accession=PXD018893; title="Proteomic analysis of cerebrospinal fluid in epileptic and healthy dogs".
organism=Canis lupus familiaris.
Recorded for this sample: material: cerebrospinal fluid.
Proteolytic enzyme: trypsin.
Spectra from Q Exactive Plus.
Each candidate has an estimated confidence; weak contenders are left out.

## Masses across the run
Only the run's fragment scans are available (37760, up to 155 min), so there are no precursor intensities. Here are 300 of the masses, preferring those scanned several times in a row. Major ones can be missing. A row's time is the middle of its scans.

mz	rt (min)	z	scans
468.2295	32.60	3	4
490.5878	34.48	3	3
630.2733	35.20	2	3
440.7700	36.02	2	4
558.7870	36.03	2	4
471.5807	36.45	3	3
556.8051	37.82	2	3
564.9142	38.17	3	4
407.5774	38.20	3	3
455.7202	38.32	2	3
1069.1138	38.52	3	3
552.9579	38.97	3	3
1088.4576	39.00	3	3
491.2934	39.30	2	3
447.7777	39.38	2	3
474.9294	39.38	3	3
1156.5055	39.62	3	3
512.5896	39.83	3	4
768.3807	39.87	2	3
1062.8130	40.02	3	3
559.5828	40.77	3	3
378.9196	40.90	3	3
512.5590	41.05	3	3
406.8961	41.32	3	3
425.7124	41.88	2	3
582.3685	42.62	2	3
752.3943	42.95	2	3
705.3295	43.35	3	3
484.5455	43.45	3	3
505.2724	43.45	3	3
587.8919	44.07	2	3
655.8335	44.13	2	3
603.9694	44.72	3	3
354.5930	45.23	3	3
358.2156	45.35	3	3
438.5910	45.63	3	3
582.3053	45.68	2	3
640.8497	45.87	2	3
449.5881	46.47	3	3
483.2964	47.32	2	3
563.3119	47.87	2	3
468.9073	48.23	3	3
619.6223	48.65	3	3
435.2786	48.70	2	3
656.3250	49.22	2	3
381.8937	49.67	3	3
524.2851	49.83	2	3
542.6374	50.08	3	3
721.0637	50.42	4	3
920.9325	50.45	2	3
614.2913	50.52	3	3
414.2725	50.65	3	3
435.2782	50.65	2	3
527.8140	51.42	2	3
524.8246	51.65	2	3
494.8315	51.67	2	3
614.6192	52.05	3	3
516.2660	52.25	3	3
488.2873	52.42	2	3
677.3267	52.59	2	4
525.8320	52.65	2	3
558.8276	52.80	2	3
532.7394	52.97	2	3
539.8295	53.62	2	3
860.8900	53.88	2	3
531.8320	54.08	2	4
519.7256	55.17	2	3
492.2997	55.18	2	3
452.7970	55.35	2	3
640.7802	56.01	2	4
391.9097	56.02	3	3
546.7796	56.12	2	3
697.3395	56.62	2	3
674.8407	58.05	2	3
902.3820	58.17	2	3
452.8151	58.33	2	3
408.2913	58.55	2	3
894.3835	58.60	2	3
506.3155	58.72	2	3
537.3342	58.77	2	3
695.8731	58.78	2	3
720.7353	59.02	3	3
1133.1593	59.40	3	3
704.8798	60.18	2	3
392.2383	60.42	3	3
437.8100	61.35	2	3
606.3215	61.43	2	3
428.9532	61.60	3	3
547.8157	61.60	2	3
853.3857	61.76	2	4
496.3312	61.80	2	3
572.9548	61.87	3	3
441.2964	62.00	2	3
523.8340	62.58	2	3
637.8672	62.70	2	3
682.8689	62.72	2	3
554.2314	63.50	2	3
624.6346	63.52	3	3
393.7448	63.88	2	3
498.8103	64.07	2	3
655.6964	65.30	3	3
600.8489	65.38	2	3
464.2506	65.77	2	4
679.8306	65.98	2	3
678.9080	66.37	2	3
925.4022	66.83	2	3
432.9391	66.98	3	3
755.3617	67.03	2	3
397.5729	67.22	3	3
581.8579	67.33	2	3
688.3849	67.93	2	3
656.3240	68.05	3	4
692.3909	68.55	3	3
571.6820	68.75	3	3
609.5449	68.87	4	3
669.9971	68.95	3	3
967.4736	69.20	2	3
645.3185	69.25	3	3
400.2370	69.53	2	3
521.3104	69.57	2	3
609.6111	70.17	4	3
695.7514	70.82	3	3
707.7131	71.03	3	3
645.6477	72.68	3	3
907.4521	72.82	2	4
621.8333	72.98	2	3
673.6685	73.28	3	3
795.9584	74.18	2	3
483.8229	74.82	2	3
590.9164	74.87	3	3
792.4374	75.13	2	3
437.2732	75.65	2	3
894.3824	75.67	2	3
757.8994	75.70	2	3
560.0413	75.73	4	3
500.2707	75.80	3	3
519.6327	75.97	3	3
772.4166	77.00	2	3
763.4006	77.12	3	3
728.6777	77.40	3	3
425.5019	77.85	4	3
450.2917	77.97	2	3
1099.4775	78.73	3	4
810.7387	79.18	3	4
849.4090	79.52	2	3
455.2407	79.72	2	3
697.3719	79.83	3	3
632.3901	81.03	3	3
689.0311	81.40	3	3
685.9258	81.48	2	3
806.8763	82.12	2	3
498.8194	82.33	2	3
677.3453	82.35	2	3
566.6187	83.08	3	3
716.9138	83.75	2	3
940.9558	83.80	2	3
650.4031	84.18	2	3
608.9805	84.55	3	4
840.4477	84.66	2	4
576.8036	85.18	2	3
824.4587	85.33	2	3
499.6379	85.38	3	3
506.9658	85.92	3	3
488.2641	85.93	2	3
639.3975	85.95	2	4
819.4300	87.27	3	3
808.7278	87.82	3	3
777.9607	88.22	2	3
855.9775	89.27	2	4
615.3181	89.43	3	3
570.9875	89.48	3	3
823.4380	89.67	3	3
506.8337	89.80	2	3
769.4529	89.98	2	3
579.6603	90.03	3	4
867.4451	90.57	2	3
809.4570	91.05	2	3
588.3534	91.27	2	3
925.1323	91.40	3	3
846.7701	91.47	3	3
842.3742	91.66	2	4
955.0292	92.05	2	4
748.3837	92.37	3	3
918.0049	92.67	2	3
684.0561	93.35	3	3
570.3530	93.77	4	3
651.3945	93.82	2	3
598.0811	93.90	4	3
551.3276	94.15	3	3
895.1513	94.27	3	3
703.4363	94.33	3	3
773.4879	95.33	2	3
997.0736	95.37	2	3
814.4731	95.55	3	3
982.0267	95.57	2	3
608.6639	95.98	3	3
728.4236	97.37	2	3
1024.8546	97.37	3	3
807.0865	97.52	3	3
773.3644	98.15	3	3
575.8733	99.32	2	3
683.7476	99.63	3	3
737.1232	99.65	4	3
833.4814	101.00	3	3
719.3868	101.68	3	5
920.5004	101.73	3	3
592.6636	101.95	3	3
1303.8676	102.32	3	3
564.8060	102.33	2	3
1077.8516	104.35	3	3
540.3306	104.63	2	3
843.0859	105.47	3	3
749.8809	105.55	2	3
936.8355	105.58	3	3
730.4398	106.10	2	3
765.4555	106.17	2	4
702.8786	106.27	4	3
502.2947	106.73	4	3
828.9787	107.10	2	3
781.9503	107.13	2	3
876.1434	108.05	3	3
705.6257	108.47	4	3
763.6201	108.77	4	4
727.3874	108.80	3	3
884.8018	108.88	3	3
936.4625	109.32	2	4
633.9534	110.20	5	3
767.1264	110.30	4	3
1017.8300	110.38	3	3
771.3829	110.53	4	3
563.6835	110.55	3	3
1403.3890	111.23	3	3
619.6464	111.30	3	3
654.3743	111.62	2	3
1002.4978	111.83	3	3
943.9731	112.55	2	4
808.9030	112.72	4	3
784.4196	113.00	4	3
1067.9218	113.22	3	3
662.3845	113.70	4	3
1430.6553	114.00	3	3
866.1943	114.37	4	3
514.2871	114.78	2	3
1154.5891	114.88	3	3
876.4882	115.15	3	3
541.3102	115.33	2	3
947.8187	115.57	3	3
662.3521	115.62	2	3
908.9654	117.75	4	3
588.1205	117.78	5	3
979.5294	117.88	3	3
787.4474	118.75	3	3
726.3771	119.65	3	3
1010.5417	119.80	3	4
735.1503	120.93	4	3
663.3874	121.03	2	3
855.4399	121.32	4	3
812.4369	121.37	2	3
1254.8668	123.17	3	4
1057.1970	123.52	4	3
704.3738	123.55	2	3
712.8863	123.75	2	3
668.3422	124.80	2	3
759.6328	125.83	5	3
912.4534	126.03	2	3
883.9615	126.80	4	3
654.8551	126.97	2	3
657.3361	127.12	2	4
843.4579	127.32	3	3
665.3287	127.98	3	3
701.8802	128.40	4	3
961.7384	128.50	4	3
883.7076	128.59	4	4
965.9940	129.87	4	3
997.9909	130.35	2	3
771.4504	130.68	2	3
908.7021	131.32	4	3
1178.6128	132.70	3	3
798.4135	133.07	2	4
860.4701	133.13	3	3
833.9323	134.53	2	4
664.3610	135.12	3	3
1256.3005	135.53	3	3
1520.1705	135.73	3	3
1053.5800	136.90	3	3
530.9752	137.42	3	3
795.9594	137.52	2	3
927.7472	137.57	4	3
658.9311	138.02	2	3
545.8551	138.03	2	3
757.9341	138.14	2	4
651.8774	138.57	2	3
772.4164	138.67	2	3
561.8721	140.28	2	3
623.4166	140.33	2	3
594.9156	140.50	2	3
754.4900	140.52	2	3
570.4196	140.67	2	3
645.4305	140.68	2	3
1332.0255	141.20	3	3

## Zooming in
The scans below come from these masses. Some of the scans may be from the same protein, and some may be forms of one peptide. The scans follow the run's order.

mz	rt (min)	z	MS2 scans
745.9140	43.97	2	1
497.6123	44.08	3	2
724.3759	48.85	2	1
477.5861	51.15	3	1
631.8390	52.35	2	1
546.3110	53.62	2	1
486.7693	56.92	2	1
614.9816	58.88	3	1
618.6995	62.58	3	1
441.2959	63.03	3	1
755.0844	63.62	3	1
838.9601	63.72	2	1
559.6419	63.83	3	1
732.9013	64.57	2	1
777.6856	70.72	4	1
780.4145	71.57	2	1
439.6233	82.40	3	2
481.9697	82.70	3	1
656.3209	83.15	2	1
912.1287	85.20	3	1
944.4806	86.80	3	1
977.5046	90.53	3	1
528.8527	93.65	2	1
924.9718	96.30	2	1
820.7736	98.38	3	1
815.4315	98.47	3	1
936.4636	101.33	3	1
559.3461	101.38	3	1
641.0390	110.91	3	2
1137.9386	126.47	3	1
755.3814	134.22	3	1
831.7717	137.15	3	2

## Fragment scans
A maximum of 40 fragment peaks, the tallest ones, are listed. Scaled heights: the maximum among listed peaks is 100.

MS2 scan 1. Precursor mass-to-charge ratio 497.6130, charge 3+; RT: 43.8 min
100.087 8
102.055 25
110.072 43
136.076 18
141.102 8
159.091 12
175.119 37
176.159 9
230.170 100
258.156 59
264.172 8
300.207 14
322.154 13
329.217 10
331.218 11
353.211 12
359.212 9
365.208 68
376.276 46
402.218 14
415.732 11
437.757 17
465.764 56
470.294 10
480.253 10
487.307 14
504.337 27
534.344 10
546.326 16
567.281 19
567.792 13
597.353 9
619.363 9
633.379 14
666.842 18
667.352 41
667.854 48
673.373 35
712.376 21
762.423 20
Leading candidate: (tmt)-ERVDEEQK(tmt) (99%)
From: Secretogranin-2 (SCG2, A0A8I3NTU0)
Assigned peaks:
- 376.28: y1
- 504.34: y2
- 633.38: y3
- 762.42: y4
- 359.21: b1
- 258.16: b2²⁺
- 365.21: b4²⁺
- 487.31: y2-NH3
- 480.25: y6-NH3²⁺
- 597.35: b3-NH3
- 712.38: b4-NH3
- 331.22: a1
- 102.06: Imm-E
- 230.17: whole tag

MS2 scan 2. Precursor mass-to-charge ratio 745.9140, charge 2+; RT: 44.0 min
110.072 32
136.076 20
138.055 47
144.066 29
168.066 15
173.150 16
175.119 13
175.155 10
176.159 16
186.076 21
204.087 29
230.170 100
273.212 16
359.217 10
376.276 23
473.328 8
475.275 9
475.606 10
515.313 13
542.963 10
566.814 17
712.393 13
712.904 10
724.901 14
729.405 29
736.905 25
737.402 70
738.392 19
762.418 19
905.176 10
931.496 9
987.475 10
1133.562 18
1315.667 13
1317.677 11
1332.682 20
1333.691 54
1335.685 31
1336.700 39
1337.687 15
The same neutral mass as scan 1, in a different charge state and at about the same time. The peaks in common include that scan's b1, y1 and y4.
Leading candidate: (tmt)-ERVDEEQK(tmt) (95%)
From: Secretogranin-2 (SCG2, A0A8I3NTU0)
Assigned peaks:
- 376.28: y1
- 762.42: y4
- 566.81: y7²⁺
- 359.22: b1
- 515.31: b2
- 729.41: b4
- 987.48: b6
- 712.39: b4-NH3
- 736.91: precursor-H2O²⁺
- 737.40: precursor-NH3²⁺
- 230.17: whole tag

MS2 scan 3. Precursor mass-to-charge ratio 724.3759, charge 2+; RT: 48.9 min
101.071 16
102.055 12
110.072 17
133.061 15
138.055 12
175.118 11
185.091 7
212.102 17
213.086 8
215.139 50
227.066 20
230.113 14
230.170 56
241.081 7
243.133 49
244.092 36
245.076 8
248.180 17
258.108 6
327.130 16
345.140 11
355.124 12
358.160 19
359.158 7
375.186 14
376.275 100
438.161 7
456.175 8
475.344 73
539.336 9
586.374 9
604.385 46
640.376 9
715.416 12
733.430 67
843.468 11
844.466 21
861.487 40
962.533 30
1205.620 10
Leading candidate: IEDQTQEEVK(tmt) (99%)
From: Secretogranin-2 (SCG2, A0A8I3NTU0)
Assigned peaks:
- 376.28: y1
- 475.34: y2
- 604.39: y3
- 733.43: y4
- 861.49: y5
- 962.53: y6
- 1205.62: y8
- 243.13: b2
- 358.16: b3
- 586.37: y3-H2O
- 715.42: y4-H2O
- 844.47: y5-NH3
- 215.14: a2
- 212.10: int. QT-H2O
- 227.07: int. ED-H2O
- 230.11: int. QT
- 244.09: int. DQ
- 245.08: int. ED
- 258.11: int. QE
- 327.13: int. DQT-H2O
- 345.14: int. DQT
- 359.16: int. TQE
- 101.07: Imm-Q
- 102.06: Imm-E
- 230.17: whole tag

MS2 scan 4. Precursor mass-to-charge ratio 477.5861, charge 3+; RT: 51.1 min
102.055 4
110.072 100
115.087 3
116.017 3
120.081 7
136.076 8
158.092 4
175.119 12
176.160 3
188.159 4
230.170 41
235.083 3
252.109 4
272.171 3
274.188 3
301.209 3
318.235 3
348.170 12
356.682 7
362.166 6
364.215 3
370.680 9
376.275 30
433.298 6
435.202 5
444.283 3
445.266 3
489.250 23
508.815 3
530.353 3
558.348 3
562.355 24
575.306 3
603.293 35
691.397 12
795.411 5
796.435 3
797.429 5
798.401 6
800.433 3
Leading candidate: (tmt)-GSDNHEWK(tmt) (99%)
From: Ribonuclease T2 (A0A8C0PR43)
Assigned peaks:
- 376.28: y1
- 562.36: y2
- 691.40: y3
- 489.25: b3
- 603.29: b4
- 370.68: b5²⁺
- 435.20: b6²⁺
- 362.17: b5-NH3²⁺
- 252.11: int. NH
- 102.06: Imm-E
- 110.07: Imm-H
- 230.17: whole tag

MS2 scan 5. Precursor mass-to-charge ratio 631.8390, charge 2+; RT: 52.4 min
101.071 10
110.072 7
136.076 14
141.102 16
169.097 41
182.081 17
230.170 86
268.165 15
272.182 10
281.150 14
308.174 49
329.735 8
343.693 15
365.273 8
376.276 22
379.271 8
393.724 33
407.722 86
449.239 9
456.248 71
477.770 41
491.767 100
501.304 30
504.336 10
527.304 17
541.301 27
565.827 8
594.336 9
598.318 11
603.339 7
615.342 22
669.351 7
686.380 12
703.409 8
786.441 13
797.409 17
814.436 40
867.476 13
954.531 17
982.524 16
Leading candidate: (tmt)-RNDAQPAVY (99%)
From: Ig-like domain-containing protein (A0A8I3NNP1)
Assigned peaks:
- 182.08: y1
- 281.15: y2
- 449.24: y4
- 615.34: b3
- 686.38: b4
- 343.69: b4²⁺
- 814.44: b5
- 407.72: b5²⁺
- 456.25: b6²⁺
- 982.52: b7
- 491.77: b7²⁺
- 541.30: b8²⁺
- 598.32: b3-NH3
- 669.35: b4-NH3
- 797.41: b5-NH3
- 786.44: a5
- 954.53: a7
- 141.10: int. PA-CO
- 169.10: int. PA
- 268.17: int. PAV
- 101.07: Imm-Q
- 136.08: Imm-Y
- 230.17: whole tag

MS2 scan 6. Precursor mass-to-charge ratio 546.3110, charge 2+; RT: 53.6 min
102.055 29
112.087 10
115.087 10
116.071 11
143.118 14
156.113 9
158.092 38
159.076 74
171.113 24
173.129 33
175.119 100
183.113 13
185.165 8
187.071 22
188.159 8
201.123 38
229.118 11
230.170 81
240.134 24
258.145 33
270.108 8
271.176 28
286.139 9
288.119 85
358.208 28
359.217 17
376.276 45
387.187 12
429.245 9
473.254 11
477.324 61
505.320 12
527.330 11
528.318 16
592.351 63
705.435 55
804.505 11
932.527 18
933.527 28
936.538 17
Leading candidate: TGEVLDTK(tmt) (99%)
From: FAM3 metabolism regulating signaling molecule C (FAM3C, A0A8C0NGK3)
Assigned peaks:
- 376.28: y1
- 477.32: y2
- 592.35: y3
- 705.44: y4
- 804.51: y5
- 159.08: b2
- 288.12: b3
- 387.19: b4
- 270.11: b3-H2O
- 286.14: int. GEV
- 102.06: Imm-E
- 230.17: whole tag

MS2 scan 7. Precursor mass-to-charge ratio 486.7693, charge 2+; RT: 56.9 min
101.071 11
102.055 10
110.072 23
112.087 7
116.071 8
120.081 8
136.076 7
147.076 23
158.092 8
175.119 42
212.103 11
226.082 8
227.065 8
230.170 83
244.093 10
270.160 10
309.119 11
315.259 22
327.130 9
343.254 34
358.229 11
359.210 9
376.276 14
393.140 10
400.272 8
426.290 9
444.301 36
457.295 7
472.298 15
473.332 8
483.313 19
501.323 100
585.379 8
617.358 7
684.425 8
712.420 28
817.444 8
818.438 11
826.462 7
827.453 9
Leading candidate: (tmt)-LTGPNNQ (95%)
From: Secretogranin-2 (SCG2, A0A8I3NTU0)
Assigned peaks:
- 147.08: y1
- 343.25: b1
- 444.30: b2
- 501.32: b3
- 712.42: b5
- 826.46: b6
- 244.09: y2-NH3
- 426.29: b2-H2O
- 483.31: b3-H2O
- 315.26: a1
- 473.33: a3
- 684.43: a5
- 212.10: int. PN
- 101.07: Imm-Q
- 230.17: whole tag

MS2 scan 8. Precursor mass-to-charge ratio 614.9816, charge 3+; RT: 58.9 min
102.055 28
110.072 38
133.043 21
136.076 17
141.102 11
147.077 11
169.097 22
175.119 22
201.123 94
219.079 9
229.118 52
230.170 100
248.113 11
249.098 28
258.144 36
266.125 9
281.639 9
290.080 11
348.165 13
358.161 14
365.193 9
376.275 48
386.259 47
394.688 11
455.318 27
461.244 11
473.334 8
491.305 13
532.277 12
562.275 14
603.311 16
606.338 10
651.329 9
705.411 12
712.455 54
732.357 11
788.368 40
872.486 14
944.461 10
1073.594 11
Leading candidate: HGTC(cam)AAQLDALNSQK(tmt) (55%)
From: Ribonuclease T2 (A0A8C0PR43), if the peptide is right
Assigned peaks:
- 376.28: y1
- 705.41: y4
- 110.07: Imm-H
- 133.04: Imm-C(cam)
- 230.17: whole tag

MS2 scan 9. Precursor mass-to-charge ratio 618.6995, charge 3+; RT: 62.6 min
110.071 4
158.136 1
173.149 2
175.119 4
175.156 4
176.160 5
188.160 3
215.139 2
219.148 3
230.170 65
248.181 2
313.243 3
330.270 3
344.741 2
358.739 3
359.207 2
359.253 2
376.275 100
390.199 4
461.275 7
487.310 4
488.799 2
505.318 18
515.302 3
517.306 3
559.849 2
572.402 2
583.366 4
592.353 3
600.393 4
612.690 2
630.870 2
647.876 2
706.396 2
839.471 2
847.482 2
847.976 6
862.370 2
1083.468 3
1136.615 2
Leading candidate: (tmt)-EK(tmt)PYGLNSEK(tmt) isolated at M+2 (99%)
From: Secretogranin-2 (SCG2, A0A8I3NTU0)
Assigned peaks:
- 376.28: y1
- 505.32: y2
- 592.35: y3
- 706.40: y4
- 1136.62: y8
- 359.21: b1
- 358.74: b2²⁺
- 488.80: b4²⁺
- 517.31: b5²⁺
- 630.87: b7²⁺
- 359.25: y1-NH3
- 487.31: y2-H2O
- 230.17: whole tag

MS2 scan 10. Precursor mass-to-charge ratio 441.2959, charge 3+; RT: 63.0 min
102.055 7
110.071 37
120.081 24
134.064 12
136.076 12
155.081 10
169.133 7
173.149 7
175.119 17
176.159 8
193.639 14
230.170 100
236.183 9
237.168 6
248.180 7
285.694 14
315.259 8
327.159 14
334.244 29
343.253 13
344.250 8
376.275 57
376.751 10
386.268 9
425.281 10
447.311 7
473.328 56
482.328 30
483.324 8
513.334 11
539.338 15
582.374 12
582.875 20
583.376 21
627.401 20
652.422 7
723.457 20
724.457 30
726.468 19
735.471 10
Leading candidate: (tmt)-RLPVGPPK(tmt) (99%)
From: Secretogranin-2 (SCG2, A0A8I3NTU0)
Assigned peaks:
- 376.28: y1
- 473.33: y2
- 237.17: y2²⁺
- 285.69: y3²⁺
- 627.40: y4
- 726.47: y5
- 386.27: b1
- 193.64: b1²⁺
- 376.75: b5²⁺
- 425.28: b6²⁺
- 482.33: b2-NH3
- 735.47: b5-NH3
- 230.17: whole tag

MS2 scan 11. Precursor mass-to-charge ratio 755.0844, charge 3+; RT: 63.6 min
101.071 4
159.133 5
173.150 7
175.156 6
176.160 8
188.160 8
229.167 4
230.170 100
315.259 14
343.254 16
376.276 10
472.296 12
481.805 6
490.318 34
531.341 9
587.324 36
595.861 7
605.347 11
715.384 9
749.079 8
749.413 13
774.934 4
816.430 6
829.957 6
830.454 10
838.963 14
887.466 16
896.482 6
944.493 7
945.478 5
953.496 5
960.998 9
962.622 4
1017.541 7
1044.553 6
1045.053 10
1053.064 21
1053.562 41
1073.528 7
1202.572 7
Leading candidate: (tmt)-IEDQTQEEVK(tmt)DNK(tmt) (99%)
From: Secretogranin-2 (SCG2, A0A8I3NTU0)
Assigned peaks:
- 376.28: y1
- 490.32: y2
- 605.35: y3
- 481.81: y4²⁺
- 531.34: y5²⁺
- 595.86: y6²⁺
- 774.93: y9²⁺
- 838.96: y10²⁺
- 896.48: y11²⁺
- 961.00: y12²⁺
- 343.25: b1
- 472.30: b2
- 587.32: b3
- 715.38: b4
- 816.43: b5
- 944.49: b6
- 1073.53: b7
- 1202.57: b8
- 829.96: b10²⁺
- 887.47: b11²⁺
- 830.45: y10-NH3²⁺
- 315.26: a1
- 749.08: precursor-H2O³⁺
- 749.41: precursor-NH3³⁺
- 101.07: Imm-Q
- 230.17: whole tag

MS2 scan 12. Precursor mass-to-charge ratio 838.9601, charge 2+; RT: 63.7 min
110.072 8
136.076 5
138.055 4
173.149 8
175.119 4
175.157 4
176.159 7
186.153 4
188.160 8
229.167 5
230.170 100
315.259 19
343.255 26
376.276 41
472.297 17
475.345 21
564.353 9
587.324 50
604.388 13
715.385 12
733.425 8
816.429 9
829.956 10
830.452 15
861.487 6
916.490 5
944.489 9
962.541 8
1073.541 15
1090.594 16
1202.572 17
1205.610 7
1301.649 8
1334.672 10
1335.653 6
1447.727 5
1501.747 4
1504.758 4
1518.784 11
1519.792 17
Relative to scan 3, this peptide measures about 229.17 Da heavier. The peaks in common include that scan's y1, y2, y3, y4, y5, y6 and y8. Shifted by that mass: that scan's b2 to 472.30, b3 to 587.32.
Leading candidate: (tmt)-IEDQTQEEVK(tmt) (99%)
From: Secretogranin-2 (SCG2, A0A8I3NTU0)
Assigned peaks:
- 376.28: y1
- 475.35: y2
- 604.39: y3
- 733.43: y4
- 861.49: y5
- 962.54: y6
- 1090.59: y7
- 1205.61: y8
- 1334.67: y9
- 343.26: b1
- 472.30: b2
- 587.32: b3
- 715.39: b4
- 816.43: b5
- 944.49: b6
- 1073.54: b7
- 1202.57: b8
- 1301.65: b9
- 315.26: a1
- 916.49: a6
- 829.96: precursor-H2O²⁺
- 830.45: precursor-NH3²⁺
- 230.17: whole tag

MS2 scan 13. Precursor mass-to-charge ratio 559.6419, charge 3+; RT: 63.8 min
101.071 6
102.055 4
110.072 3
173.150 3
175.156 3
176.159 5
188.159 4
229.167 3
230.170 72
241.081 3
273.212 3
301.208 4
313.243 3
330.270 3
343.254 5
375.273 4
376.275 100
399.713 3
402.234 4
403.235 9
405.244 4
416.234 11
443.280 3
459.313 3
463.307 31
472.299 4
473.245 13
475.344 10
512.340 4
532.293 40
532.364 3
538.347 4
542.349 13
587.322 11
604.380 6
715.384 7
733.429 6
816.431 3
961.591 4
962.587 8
The same neutral mass as scan 12, in a different charge state and at about the same time. The peaks in common include that scan's b1, b2, b3, b4, b5, y1, y2 and y4.
Leading candidate: (tmt)-IEDQTQEEVK(tmt) (99%)
From: Secretogranin-2 (SCG2, A0A8I3NTU0)
Assigned peaks:
- 376.28: y1
- 475.34: y2
- 733.43: y4
- 343.25: b1
- 472.30: b2
- 587.32: b3
- 715.38: b4
- 816.43: b5
- 101.07: Imm-Q
- 102.06: Imm-E
- 230.17: whole tag

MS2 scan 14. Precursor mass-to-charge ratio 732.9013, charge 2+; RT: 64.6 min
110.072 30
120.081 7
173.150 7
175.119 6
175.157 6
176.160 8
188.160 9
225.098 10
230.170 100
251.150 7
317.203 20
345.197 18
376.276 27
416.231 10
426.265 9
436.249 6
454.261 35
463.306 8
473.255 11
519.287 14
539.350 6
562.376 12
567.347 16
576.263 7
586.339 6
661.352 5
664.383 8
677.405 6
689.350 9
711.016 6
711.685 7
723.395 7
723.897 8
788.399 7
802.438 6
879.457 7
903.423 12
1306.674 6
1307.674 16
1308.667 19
Leading candidate: (tmt)-DQLSDDVSK(tmt) (99%)
From: Secretogranin-2 (SCG2, A0A8I3NTU0)
Assigned peaks:
- 376.28: y1
- 463.31: y2
- 562.38: y3
- 677.41: y4
- 879.46: y6
- 345.20: b1
- 473.26: b2
- 586.34: b3
- 788.40: b5
- 903.42: b6
- 317.20: a1
- 723.90: precursor-H2O²⁺
- 230.17: whole tag
Probably co-isolated: (tmt)-GEC(cam)IISSNK(tmt) (2+, m/z 733.41): b2 416.23, b3 576.26, y4 664.38, b4 689.35, b5 802.44

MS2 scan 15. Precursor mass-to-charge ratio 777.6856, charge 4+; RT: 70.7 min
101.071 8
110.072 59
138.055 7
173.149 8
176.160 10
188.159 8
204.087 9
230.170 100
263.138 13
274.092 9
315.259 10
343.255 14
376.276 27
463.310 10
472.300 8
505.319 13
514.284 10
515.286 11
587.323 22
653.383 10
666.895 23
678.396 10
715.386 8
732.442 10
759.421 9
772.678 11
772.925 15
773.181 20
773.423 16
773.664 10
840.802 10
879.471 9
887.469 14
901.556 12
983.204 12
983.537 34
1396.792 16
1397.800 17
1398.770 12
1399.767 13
Leading candidate: (tmt)-IEDQTQEEVK(tmt)DNK(tmt)ENIEK(tmt) isolated at M+2 (99%)
From: Secretogranin-2 (SCG2, A0A8I3NTU0)
Assigned peaks:
- 376.28: y1
- 505.32: y2
- 732.44: y4
- 666.90: y7²⁺
- 678.40: y11³⁺
- 343.26: b1
- 472.30: b2
- 587.32: b3
- 715.39: b4
- 887.47: b11²⁺
- 315.26: a1
- 772.68: precursor-H2O⁴⁺
- 772.93: precursor-NH3⁴⁺
- 101.07: Imm-Q
- 230.17: whole tag
- 773.18: precursor-NH3⁴⁺ isotope

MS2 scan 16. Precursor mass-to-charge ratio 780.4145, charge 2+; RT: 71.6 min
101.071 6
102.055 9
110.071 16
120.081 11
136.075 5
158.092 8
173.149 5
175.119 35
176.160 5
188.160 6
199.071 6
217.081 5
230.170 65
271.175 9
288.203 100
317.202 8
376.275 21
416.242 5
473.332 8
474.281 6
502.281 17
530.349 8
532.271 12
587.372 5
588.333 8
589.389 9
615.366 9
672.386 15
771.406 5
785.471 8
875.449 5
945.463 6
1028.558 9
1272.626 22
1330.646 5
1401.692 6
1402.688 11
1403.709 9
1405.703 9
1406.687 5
Leading candidate: (tmt)-SGQLGLQDEDLR (99%)
From: Secretogranin-2 (SCG2, A0A8I3NTU0)
Assigned peaks:
- 175.12: y1
- 288.20: y2
- 532.27: y4
- 945.46: y8
- 317.20: b1
- 502.28: b3
- 615.37: b4
- 672.39: b5
- 785.47: b6
- 1028.56: b8
- 1272.63: b10
- 158.09: y1-NH3
- 271.18: y2-NH3
- 587.37: a4
- 771.41: precursor-H2O²⁺
- 101.07: Imm-Q
- 102.06: Imm-E
- 230.17: whole tag

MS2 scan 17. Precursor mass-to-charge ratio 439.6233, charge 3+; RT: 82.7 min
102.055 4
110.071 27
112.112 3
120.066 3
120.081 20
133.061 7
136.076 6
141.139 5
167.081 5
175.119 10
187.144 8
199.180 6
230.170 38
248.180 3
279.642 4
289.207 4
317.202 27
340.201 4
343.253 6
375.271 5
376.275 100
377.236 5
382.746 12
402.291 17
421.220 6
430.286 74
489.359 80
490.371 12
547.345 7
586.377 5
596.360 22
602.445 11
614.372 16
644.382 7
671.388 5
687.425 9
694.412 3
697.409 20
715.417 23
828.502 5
Leading candidate: (tmt)-SLPSTLIK(tmt) (98%)
From: Ig-like domain-containing protein (A0A8I3NNP1)
Assigned peaks:
- 376.28: y1
- 489.36: y2
- 602.45: y3
- 317.20: b1
- 430.29: b2
- 614.37: b4
- 715.42: b5
- 828.50: b6
- 596.36: b4-H2O
- 697.41: b5-H2O
- 289.21: a1
- 402.29: a2
- 586.38: a4
- 687.43: a5
- 230.17: whole tag

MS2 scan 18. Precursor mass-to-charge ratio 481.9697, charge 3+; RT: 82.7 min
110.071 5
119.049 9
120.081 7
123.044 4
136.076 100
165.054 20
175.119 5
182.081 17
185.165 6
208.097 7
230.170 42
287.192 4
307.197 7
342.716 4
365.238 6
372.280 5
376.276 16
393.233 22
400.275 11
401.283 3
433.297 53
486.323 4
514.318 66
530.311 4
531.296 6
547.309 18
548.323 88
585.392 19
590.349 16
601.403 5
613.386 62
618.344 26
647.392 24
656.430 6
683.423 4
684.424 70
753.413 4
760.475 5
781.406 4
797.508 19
Leading candidate: (tmt)-GINVALVN(deam)GK(tmt) (99%)
From: FAM3 metabolism regulating signaling molecule C (FAM3C, A0A8C0NGK3)
Assigned peaks:
- 376.28: y1
- 433.30: y2
- 548.32: y3
- 647.39: y4
- 760.48: y5
- 287.19: b1
- 400.28: b2
- 514.32: b3
- 613.39: b4
- 684.42: b5
- 797.51: b6
- 530.31: y3-H2O
- 531.30: y3-NH3
- 372.28: a2
- 486.32: a3
- 585.39: a4
- 656.43: a5
- 230.17: whole tag

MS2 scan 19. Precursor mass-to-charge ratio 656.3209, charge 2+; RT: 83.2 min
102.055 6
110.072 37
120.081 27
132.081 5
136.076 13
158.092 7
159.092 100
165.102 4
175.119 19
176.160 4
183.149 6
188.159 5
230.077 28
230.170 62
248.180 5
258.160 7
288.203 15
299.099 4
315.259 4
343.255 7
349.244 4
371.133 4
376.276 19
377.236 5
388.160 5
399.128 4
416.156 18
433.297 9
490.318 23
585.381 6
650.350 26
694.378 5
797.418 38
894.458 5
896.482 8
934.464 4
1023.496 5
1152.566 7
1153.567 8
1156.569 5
Leading candidate: DNWVFC(cam)GGK(tmt) (99%)
From: FAM3 metabolism regulating signaling molecule C (FAM3C, A0A8C0NGK3)
Assigned peaks:
- 376.28: y1
- 433.30: y2
- 490.32: y3
- 650.35: y4
- 797.42: y5
- 896.48: y6
- 230.08: b2
- 416.16: b3
- 399.13: b3-NH3
- 388.16: a3
- 120.08: Imm-F
- 159.09: Imm-W
- 230.17: whole tag

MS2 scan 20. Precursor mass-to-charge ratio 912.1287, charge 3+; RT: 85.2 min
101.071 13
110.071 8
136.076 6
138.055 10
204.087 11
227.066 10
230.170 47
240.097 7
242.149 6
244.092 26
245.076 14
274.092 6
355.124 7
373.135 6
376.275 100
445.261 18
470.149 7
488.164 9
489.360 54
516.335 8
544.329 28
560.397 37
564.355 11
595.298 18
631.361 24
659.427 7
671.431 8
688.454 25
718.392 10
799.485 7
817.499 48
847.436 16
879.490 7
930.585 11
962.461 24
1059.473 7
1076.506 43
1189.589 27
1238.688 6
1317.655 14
Leading candidate: (tmt)-SQVSSEDNLQDEDQIEQAIK(tmt) (99%)
From: Secretogranin-2 (SCG2, A0A8I3NTU0)
Assigned peaks:
- 376.28: y1
- 489.36: y2
- 560.40: y3
- 688.45: y4
- 817.50: y5
- 930.59: y6
- 445.26: b2
- 544.33: b3
- 631.36: b4
- 718.39: b5
- 847.44: b6
- 962.46: b7
- 1076.51: b8
- 1189.59: b9
- 1317.66: b10
- 671.43: y4-NH3
- 799.49: y5-H2O
- 1059.47: b8-NH3
- 516.34: a3
- 227.07: int. ED-H2O
- 242.15: int. LQ
- 244.09: int. QD
- 245.08: int. ED
- 355.12: int. QDE-H2O
- 373.14: int. QDE
- 488.16: int. QDED
- 101.07: Imm-Q
- 230.17: whole tag

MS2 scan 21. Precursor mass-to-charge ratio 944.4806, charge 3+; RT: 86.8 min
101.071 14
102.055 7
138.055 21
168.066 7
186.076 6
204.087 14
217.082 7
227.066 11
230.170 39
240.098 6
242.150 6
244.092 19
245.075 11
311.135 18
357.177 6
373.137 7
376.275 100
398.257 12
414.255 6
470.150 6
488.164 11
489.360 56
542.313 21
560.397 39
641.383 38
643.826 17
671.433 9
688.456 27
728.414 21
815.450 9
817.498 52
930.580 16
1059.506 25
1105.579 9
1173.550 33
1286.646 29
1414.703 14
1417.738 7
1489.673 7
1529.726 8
Relative to scan 20, this peptide measures about 97.06 Da heavier. The peaks in common include scan 20's y1, y2, y3, y4, y5 and y6. Shifted by that mass: that scan's b2 to 542.31 (b3 here), b3 to 641.38 (b4 here), b4 to 728.41 (b5 here), b5 to 815.45 (b6 here), b7 to 1059.51 (b8 here).
Leading candidate: (tmt)-PSQVSSEDNLQDEDQIEQAIK(tmt) (99%)
From: Secretogranin-2 (SCG2, A0A8I3NTU0)
Assigned peaks:
- 376.28: y1
- 489.36: y2
- 560.40: y3
- 688.46: y4
- 817.50: y5
- 930.58: y6
- 1417.74: y10
- 414.26: b2
- 542.31: b3
- 641.38: b4
- 728.41: b5
- 815.45: b6
- 1059.51: b8
- 1173.55: b9
- 1286.65: b10
- 1414.70: b11
- 1529.73: b12
- 671.43: y4-NH3
- 217.08: int. SE
- 227.07: int. ED-H2O
- 242.15: int. LQ
- 244.09: int. QD
- 245.08: int. ED
- 357.18: int. LQD
- 373.14: int. QDE
- 488.16: int. QDED
- 101.07: Imm-Q
- 102.06: Imm-E
- 230.17: whole tag

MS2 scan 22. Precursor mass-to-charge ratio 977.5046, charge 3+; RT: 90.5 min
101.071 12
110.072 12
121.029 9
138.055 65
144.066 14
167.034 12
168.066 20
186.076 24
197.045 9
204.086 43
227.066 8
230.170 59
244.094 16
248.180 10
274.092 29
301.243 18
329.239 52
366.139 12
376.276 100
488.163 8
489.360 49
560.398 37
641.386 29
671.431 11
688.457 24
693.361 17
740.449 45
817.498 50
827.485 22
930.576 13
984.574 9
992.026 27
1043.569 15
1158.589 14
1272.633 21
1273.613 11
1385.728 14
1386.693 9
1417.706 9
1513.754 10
Compared with scan 21, the neutral mass is about 99.07 Da heavier. The peaks in common include that scan's y1, y2, y3, y4, y5 and y6. Shifted by that mass: scan 21's b3 to 641.39 (b4 here), b4 to 740.45 (b5 here), b5 to 827.49 (b6 here), b8 to 1158.59 (b9 here), b9 to 1272.63 (b10 here).
Leading candidate: (tmt)-VPSQVSSEDNLQDEDQIEQAIK(tmt) (99%)
From: Secretogranin-2 (SCG2, A0A8I3NTU0)
Assigned peaks:
- 376.28: y1
- 489.36: y2
- 560.40: y3
- 688.46: y4
- 817.50: y5
- 930.58: y6
- 329.24: b1
- 641.39: b4
- 740.45: b5
- 827.49: b6
- 1043.57: b8
- 1158.59: b9
- 1272.63: b10
- 1385.73: b11
- 1513.75: b12
- 671.43: y4-NH3
- 301.24: a1
- 244.09: int. QD
- 488.16: int. QDED
- 101.07: Imm-Q
- 230.17: whole tag

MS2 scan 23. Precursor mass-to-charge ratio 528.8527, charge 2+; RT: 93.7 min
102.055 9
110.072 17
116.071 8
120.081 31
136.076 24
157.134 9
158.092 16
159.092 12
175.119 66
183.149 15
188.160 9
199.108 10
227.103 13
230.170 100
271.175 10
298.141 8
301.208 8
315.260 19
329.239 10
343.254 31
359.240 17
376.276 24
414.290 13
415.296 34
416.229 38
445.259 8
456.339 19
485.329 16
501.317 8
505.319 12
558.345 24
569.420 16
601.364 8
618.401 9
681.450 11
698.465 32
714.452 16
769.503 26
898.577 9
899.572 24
Leading candidate: (tmt)-IILEALR (98%)
From: Secretogranin-2 (SCG2, A0A8I3NTU0)
Assigned peaks:
- 175.12: y1
- 359.24: y3
- 601.36: y5
- 714.45: y6
- 343.25: b1
- 456.34: b2
- 569.42: b3
- 698.47: b4
- 769.50: b5
- 158.09: y1-NH3
- 271.18: y2-NH3
- 315.26: a1
- 102.06: Imm-E
- 230.17: whole tag

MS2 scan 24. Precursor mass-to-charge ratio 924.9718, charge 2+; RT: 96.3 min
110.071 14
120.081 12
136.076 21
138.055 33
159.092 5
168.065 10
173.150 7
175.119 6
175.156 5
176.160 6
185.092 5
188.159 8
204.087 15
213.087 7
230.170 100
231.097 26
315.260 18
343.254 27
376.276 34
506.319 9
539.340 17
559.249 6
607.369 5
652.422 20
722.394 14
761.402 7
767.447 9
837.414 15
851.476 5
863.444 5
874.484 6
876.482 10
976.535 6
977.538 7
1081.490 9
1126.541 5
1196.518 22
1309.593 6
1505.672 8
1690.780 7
Leading candidate: (tmt)-LYTDDEDDIYK(tmt) isolated at M+1 (99%)
From: Secretogranin-2 (SCG2, A0A8I3NTU0)
Assigned peaks:
- 376.28: y1
- 539.34: y2
- 652.42: y3
- 767.45: y4
- 1126.54: y7
- 1505.67: y10
- 343.25: b1
- 506.32: b2
- 607.37: b3
- 722.39: b4
- 837.41: b5
- 1081.49: b7
- 1196.52: b8
- 1309.59: b9
- 315.26: a1
- 136.08: Imm-Y
- 230.17: whole tag

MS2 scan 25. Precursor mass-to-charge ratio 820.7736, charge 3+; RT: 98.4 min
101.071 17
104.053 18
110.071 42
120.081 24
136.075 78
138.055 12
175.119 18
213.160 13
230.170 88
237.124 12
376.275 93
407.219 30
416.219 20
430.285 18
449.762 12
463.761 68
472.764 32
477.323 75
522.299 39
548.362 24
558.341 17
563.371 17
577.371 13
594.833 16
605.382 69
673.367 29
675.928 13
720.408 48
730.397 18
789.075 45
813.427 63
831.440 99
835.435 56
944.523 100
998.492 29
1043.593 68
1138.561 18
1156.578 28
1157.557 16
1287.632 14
Leading candidate: (tmt)-SIQDGTIVLM(ox)GTYDDGATK(tmt) isolated at M+1 (90%)
From: FAM3 metabolism regulating signaling molecule C (FAM3C, A0A8C0NGK3)
Assigned peaks:
- 376.28: y1
- 477.32: y2
- 548.36: y3
- 605.38: y4
- 720.41: y5
- 835.44: y6
- 998.49: y7
- 430.29: b2
- 558.34: b3
- 673.37: b4
- 730.40: b5
- 831.44: b6
- 944.52: b7
- 1043.59: b8
- 1138.56: y9-H2O
- 813.43: b6-H2O
- 213.16: int. IV
- 101.07: Imm-Q
- 104.05: Imm-M
- 136.08: Imm-Y
- 230.17: whole tag

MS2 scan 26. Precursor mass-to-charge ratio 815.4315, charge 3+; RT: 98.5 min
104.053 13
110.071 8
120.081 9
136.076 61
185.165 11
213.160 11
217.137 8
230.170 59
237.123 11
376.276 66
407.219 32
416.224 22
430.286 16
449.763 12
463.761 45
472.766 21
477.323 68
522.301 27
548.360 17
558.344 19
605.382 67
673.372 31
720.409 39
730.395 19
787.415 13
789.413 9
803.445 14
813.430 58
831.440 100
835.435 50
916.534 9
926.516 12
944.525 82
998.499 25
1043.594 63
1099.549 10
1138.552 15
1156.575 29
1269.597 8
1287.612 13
Leading candidate: (tmt)-SIQDGTIVLMGTYDDGATK(tmt) isolated at M+1 (99%)
From: FAM3 metabolism regulating signaling molecule C (FAM3C, A0A8C0NGK3)
Assigned peaks:
- 376.28: y1
- 477.32: y2
- 548.36: y3
- 605.38: y4
- 720.41: y5
- 835.44: y6
- 998.50: y7
- 1099.55: y8
- 1156.58: y9
- 1287.61: y10
- 430.29: b2
- 558.34: b3
- 673.37: b4
- 730.40: b5
- 831.44: b6
- 944.53: b7
- 1043.59: b8
- 1138.55: y9-H2O
- 1269.60: y10-H2O
- 813.43: b6-H2O
- 926.52: b7-H2O
- 803.45: a6
- 916.53: a7
- 185.17: int. IV-CO
- 213.16: int. IV
- 104.05: Imm-M
- 136.08: Imm-Y
- 230.17: whole tag

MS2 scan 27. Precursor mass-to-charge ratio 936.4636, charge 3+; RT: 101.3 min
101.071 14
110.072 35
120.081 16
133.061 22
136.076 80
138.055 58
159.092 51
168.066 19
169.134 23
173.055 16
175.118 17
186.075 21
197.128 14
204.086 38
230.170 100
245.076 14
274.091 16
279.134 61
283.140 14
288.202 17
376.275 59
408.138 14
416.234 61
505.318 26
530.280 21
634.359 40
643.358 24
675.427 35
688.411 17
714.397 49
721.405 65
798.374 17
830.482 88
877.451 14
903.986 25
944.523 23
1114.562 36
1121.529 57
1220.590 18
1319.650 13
Leading candidate: (tmt)-AN(deam)NIAYEDVVGGEDWNPVEEK(tmt) (90%); alternatively (tmt)-ANN(deam)IAYEDVVGGEDWNPVEEK(tmt) (5%)
These differ only in where the modification sits.
From: Secretogranin-2 (SCG2, A0A8I3NTU0)
Assigned peaks (best match):
- 376.28: y1
- 505.32: y2
- 634.36: y3
- 830.48: y5
- 944.52: y6
- 416.23: b2
- 530.28: b3
- 643.36: b4
- 714.40: b5
- 877.45: b6
- 1121.53: b8
- 1220.59: b9
- 1319.65: b10
- 169.13: int. PV-CO
- 197.13: int. PV
- 245.08: int. ED
- 408.14: int. YED
- 136.08: Imm-Y
- 159.09: Imm-W
- 230.17: whole tag

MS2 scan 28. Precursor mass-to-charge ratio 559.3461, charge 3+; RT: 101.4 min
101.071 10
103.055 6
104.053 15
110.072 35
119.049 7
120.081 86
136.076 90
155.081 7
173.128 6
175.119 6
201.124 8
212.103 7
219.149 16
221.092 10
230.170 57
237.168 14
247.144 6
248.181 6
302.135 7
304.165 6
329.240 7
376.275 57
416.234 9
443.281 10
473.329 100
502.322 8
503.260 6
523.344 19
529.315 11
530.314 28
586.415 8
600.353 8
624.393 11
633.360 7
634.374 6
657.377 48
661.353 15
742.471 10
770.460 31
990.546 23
Leading candidate: (tmt)-DALAGIYGVIPK(tmt) isolated at M+1 (99%)
From: Ribonuclease T2 (A0A8C0PR43)
Assigned peaks:
- 376.28: y1
- 473.33: y2
- 237.17: y2²⁺
- 586.42: y3
- 416.23: b2
- 529.32: b3
- 600.35: b4
- 657.38: b5
- 770.46: b6
- 990.55: b8
- 221.09: int. YG
- 136.08: Imm-Y
- 230.17: whole tag
- 530.31: b3 isotope

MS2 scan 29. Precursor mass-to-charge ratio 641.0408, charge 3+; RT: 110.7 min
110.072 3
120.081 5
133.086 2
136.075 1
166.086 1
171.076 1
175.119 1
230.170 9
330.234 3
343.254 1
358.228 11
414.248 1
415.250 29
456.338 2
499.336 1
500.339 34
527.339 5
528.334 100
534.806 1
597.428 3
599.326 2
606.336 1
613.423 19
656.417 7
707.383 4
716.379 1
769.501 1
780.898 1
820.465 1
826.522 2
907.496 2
Leading candidate: (tmt)-LIAELGSTSITNLGFR (90%)
From: FAM3 metabolism regulating signaling molecule C (FAM3C, A0A8C0NGK3)
Assigned peaks:
- 175.12: y1
- 606.34: y5
- 707.38: y6
- 820.47: y7
- 907.50: y8
- 343.25: b1
- 456.34: b2
- 656.42: b4
- 769.50: b5
- 826.52: b6
- 120.08: Imm-F
- 230.17: whole tag

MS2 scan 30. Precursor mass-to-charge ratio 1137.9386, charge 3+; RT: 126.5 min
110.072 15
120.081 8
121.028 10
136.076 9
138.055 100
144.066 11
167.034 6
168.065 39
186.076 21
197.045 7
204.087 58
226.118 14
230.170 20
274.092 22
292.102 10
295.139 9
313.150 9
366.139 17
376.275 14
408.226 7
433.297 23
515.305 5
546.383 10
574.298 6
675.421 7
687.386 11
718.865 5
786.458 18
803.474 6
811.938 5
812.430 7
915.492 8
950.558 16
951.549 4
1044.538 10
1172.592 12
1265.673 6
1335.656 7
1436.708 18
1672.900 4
Leading candidate: (tmt)-TNEIVEEQYTPQSLATLESVFQELGK(tmt) (99%)
From: Secretogranin-2 (SCG2, A0A8I3NTU0)
Assigned peaks:
- 376.28: y1
- 433.30: y2
- 546.38: y3
- 675.42: y4
- 803.47: y5
- 950.56: y6
- 1265.67: y9
- 574.30: b3
- 687.39: b4
- 786.46: b5
- 915.49: b6
- 1044.54: b7
- 1172.59: b8
- 1335.66: b9
- 1436.71: b10
- 295.14: int. PQS-H2O
- 313.15: int. PQS
- 120.08: Imm-F
- 136.08: Imm-Y
- 230.17: whole tag

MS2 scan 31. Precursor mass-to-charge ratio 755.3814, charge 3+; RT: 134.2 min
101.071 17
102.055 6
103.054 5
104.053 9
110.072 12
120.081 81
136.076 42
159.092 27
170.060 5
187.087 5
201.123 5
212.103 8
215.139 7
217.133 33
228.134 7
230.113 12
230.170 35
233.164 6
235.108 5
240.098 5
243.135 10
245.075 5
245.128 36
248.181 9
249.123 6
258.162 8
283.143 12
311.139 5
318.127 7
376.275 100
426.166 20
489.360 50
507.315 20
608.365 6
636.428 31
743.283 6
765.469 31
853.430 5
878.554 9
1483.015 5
Leading candidate: YFDMWGGDVAPFIEFLK(tmt) (99%)
From: FAM3 metabolism regulating signaling molecule C (FAM3C, A0A8C0NGK3)
Assigned peaks:
- 376.28: y1
- 489.36: y2
- 636.43: y3
- 765.47: y4
- 878.55: y5
- 311.14: b2
- 426.17: b3
- 743.28: b5
- 283.14: a2
- 215.14: int. IE-CO
- 217.13: int. PF-CO
- 243.14: int. IE
- 245.13: int. PF
- 318.13: int. MW
- 102.06: Imm-E
- 104.05: Imm-M
- 120.08: Imm-F
- 136.08: Imm-Y
- 159.09: Imm-W
- 230.17: whole tag

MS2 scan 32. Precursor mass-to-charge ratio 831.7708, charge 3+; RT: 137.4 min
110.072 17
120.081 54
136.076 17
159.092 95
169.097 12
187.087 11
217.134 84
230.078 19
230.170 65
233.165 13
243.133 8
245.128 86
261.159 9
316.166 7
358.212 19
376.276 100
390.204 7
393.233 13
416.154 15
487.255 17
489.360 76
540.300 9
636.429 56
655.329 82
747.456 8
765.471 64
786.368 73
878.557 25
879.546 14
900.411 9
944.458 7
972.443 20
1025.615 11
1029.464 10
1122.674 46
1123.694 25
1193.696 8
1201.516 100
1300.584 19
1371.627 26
Compared with scan 31, this peptide measures about 229.17 Da heavier. The peaks in common include scan 31's y1, y2, y3, y4 and y5. Shifted by that mass: scan 31's b2 to 540.30, b3 to 655.33, b5 to 972.44.
Leading candidate: (tmt)-YFDMWGGDVAPFIEFLK(tmt) (99%)
From: FAM3 metabolism regulating signaling molecule C (FAM3C, A0A8C0NGK3)
Assigned peaks:
- 376.28: y1
- 489.36: y2
- 636.43: y3
- 765.47: y4
- 878.56: y5
- 1025.62: y6
- 1122.67: y7
- 1193.70: y8
- 393.23: b1
- 540.30: b2
- 655.33: b3
- 786.37: b4
- 972.44: b5
- 1029.46: b6
- 1201.52: b8
- 1300.58: b9
- 1371.63: b10
- 747.46: y4-H2O
- 944.46: a5
- 169.10: int. AP
- 217.13: int. PF-CO
- 230.08: int. GGD
- 233.17: int. FI-CO
- 243.13: int. IE
- 245.13: int. PF
- 261.16: int. FI
- 316.17: int. APF
- 358.21: int. PFI
- 390.20: int. FIE
- 416.15: int. WGGD
- 487.26: int. PFIE
- 120.08: Imm-F
- 136.08: Imm-Y
- 159.09: Imm-W
- 230.17: whole tag

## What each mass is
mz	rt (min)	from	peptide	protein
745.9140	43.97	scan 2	(tmt)-ERVDEEQK(tmt)	SCG2
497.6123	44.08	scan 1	(tmt)-ERVDEEQK(tmt)	SCG2
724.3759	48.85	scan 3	IEDQTQEEVK(tmt)	SCG2
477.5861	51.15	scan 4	(tmt)-GSDNHEWK(tmt)	Ribonuclease T2 (A0A8C0PR43)
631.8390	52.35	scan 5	(tmt)-RNDAQPAVY	Ig-like domain-containing protein (A0A8I3NNP1)
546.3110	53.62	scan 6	TGEVLDTK(tmt)	FAM3C
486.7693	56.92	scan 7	(tmt)-LTGPNNQ	SCG2
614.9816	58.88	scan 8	HGTC(cam)AAQLDALNSQK(tmt) (uncertain)	Ribonuclease T2 (A0A8C0PR43), if the peptide is right
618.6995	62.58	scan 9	(tmt)-EK(tmt)PYGLNSEK(tmt) isolated at M+2	SCG2
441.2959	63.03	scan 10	(tmt)-RLPVGPPK(tmt)	SCG2
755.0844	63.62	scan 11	(tmt)-IEDQTQEEVK(tmt)DNK(tmt)	SCG2
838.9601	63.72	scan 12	(tmt)-IEDQTQEEVK(tmt)	SCG2
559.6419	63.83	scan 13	(tmt)-IEDQTQEEVK(tmt)	SCG2
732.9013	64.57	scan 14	(tmt)-DQLSDDVSK(tmt)	SCG2
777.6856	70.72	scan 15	(tmt)-IEDQTQEEVK(tmt)DNK(tmt)ENIEK(tmt) isolated at M+2	SCG2
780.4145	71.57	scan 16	(tmt)-SGQLGLQDEDLR	SCG2
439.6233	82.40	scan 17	(tmt)-SLPSTLIK(tmt)	Ig-like domain-containing protein (A0A8I3NNP1)
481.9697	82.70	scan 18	(tmt)-GINVALVN(deam)GK(tmt)	FAM3C
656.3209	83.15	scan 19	DNWVFC(cam)GGK(tmt)	FAM3C
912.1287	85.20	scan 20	(tmt)-SQVSSEDNLQDEDQIEQAIK(tmt)	SCG2
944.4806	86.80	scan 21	(tmt)-PSQVSSEDNLQDEDQIEQAIK(tmt)	SCG2
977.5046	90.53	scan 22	(tmt)-VPSQVSSEDNLQDEDQIEQAIK(tmt)	SCG2
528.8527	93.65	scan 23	(tmt)-IILEALR	SCG2
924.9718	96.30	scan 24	(tmt)-LYTDDEDDIYK(tmt) isolated at M+1	SCG2
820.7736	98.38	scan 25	(tmt)-SIQDGTIVLM(ox)GTYDDGATK(tmt) isolated at M+1	FAM3C
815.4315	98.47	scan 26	(tmt)-SIQDGTIVLMGTYDDGATK(tmt) isolated at M+1	FAM3C
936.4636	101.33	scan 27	(tmt)-AN(deam)NIAYEDVVGGEDWNPVEEK(tmt) (site uncertain)	SCG2
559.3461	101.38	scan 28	(tmt)-DALAGIYGVIPK(tmt) isolated at M+1	Ribonuclease T2 (A0A8C0PR43)
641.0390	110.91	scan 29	(tmt)-LIAELGSTSITNLGFR	FAM3C
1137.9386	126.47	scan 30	(tmt)-TNEIVEEQYTPQSLATLESVFQELGK(tmt)	SCG2
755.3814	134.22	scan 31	YFDMWGGDVAPFIEFLK(tmt)	FAM3C
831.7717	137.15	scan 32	(tmt)-YFDMWGGDVAPFIEFLK(tmt)	FAM3C

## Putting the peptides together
- Scans 1, 2, 3, 7, 9, 10, 11, 12, 13, 14, 15, 16, 20, 21, 22, 23, 24, 27 and 30: 16 peptides of Secretogranin-2 (SCG2, A0A8I3NTU0). These scans cover residues 115-121, 133-142, 183-215, 218-275, 286-297, 302-310, 528-549 and 566-573 of its 615 residues.
- Scans 4 and 28: 2 peptides of Ribonuclease T2 (A0A8C0PR43). These scans cover residues 276-283 and 417-428 of its 504 residues. Scan 8 may belong here too.
- Scans 5 and 17: 2 peptides of Ig-like domain-containing protein (A0A8I3NNP1). These scans cover residues 115-123 and 206-213 of its 224 residues.
- Scans 6, 18, 19, 25, 26, 29, 31 and 32: 6 peptides of FAM3 metabolism regulating signaling molecule C (FAM3C, A0A8C0NGK3). These scans cover residues 103-156 and 164-188 of its 227 residues.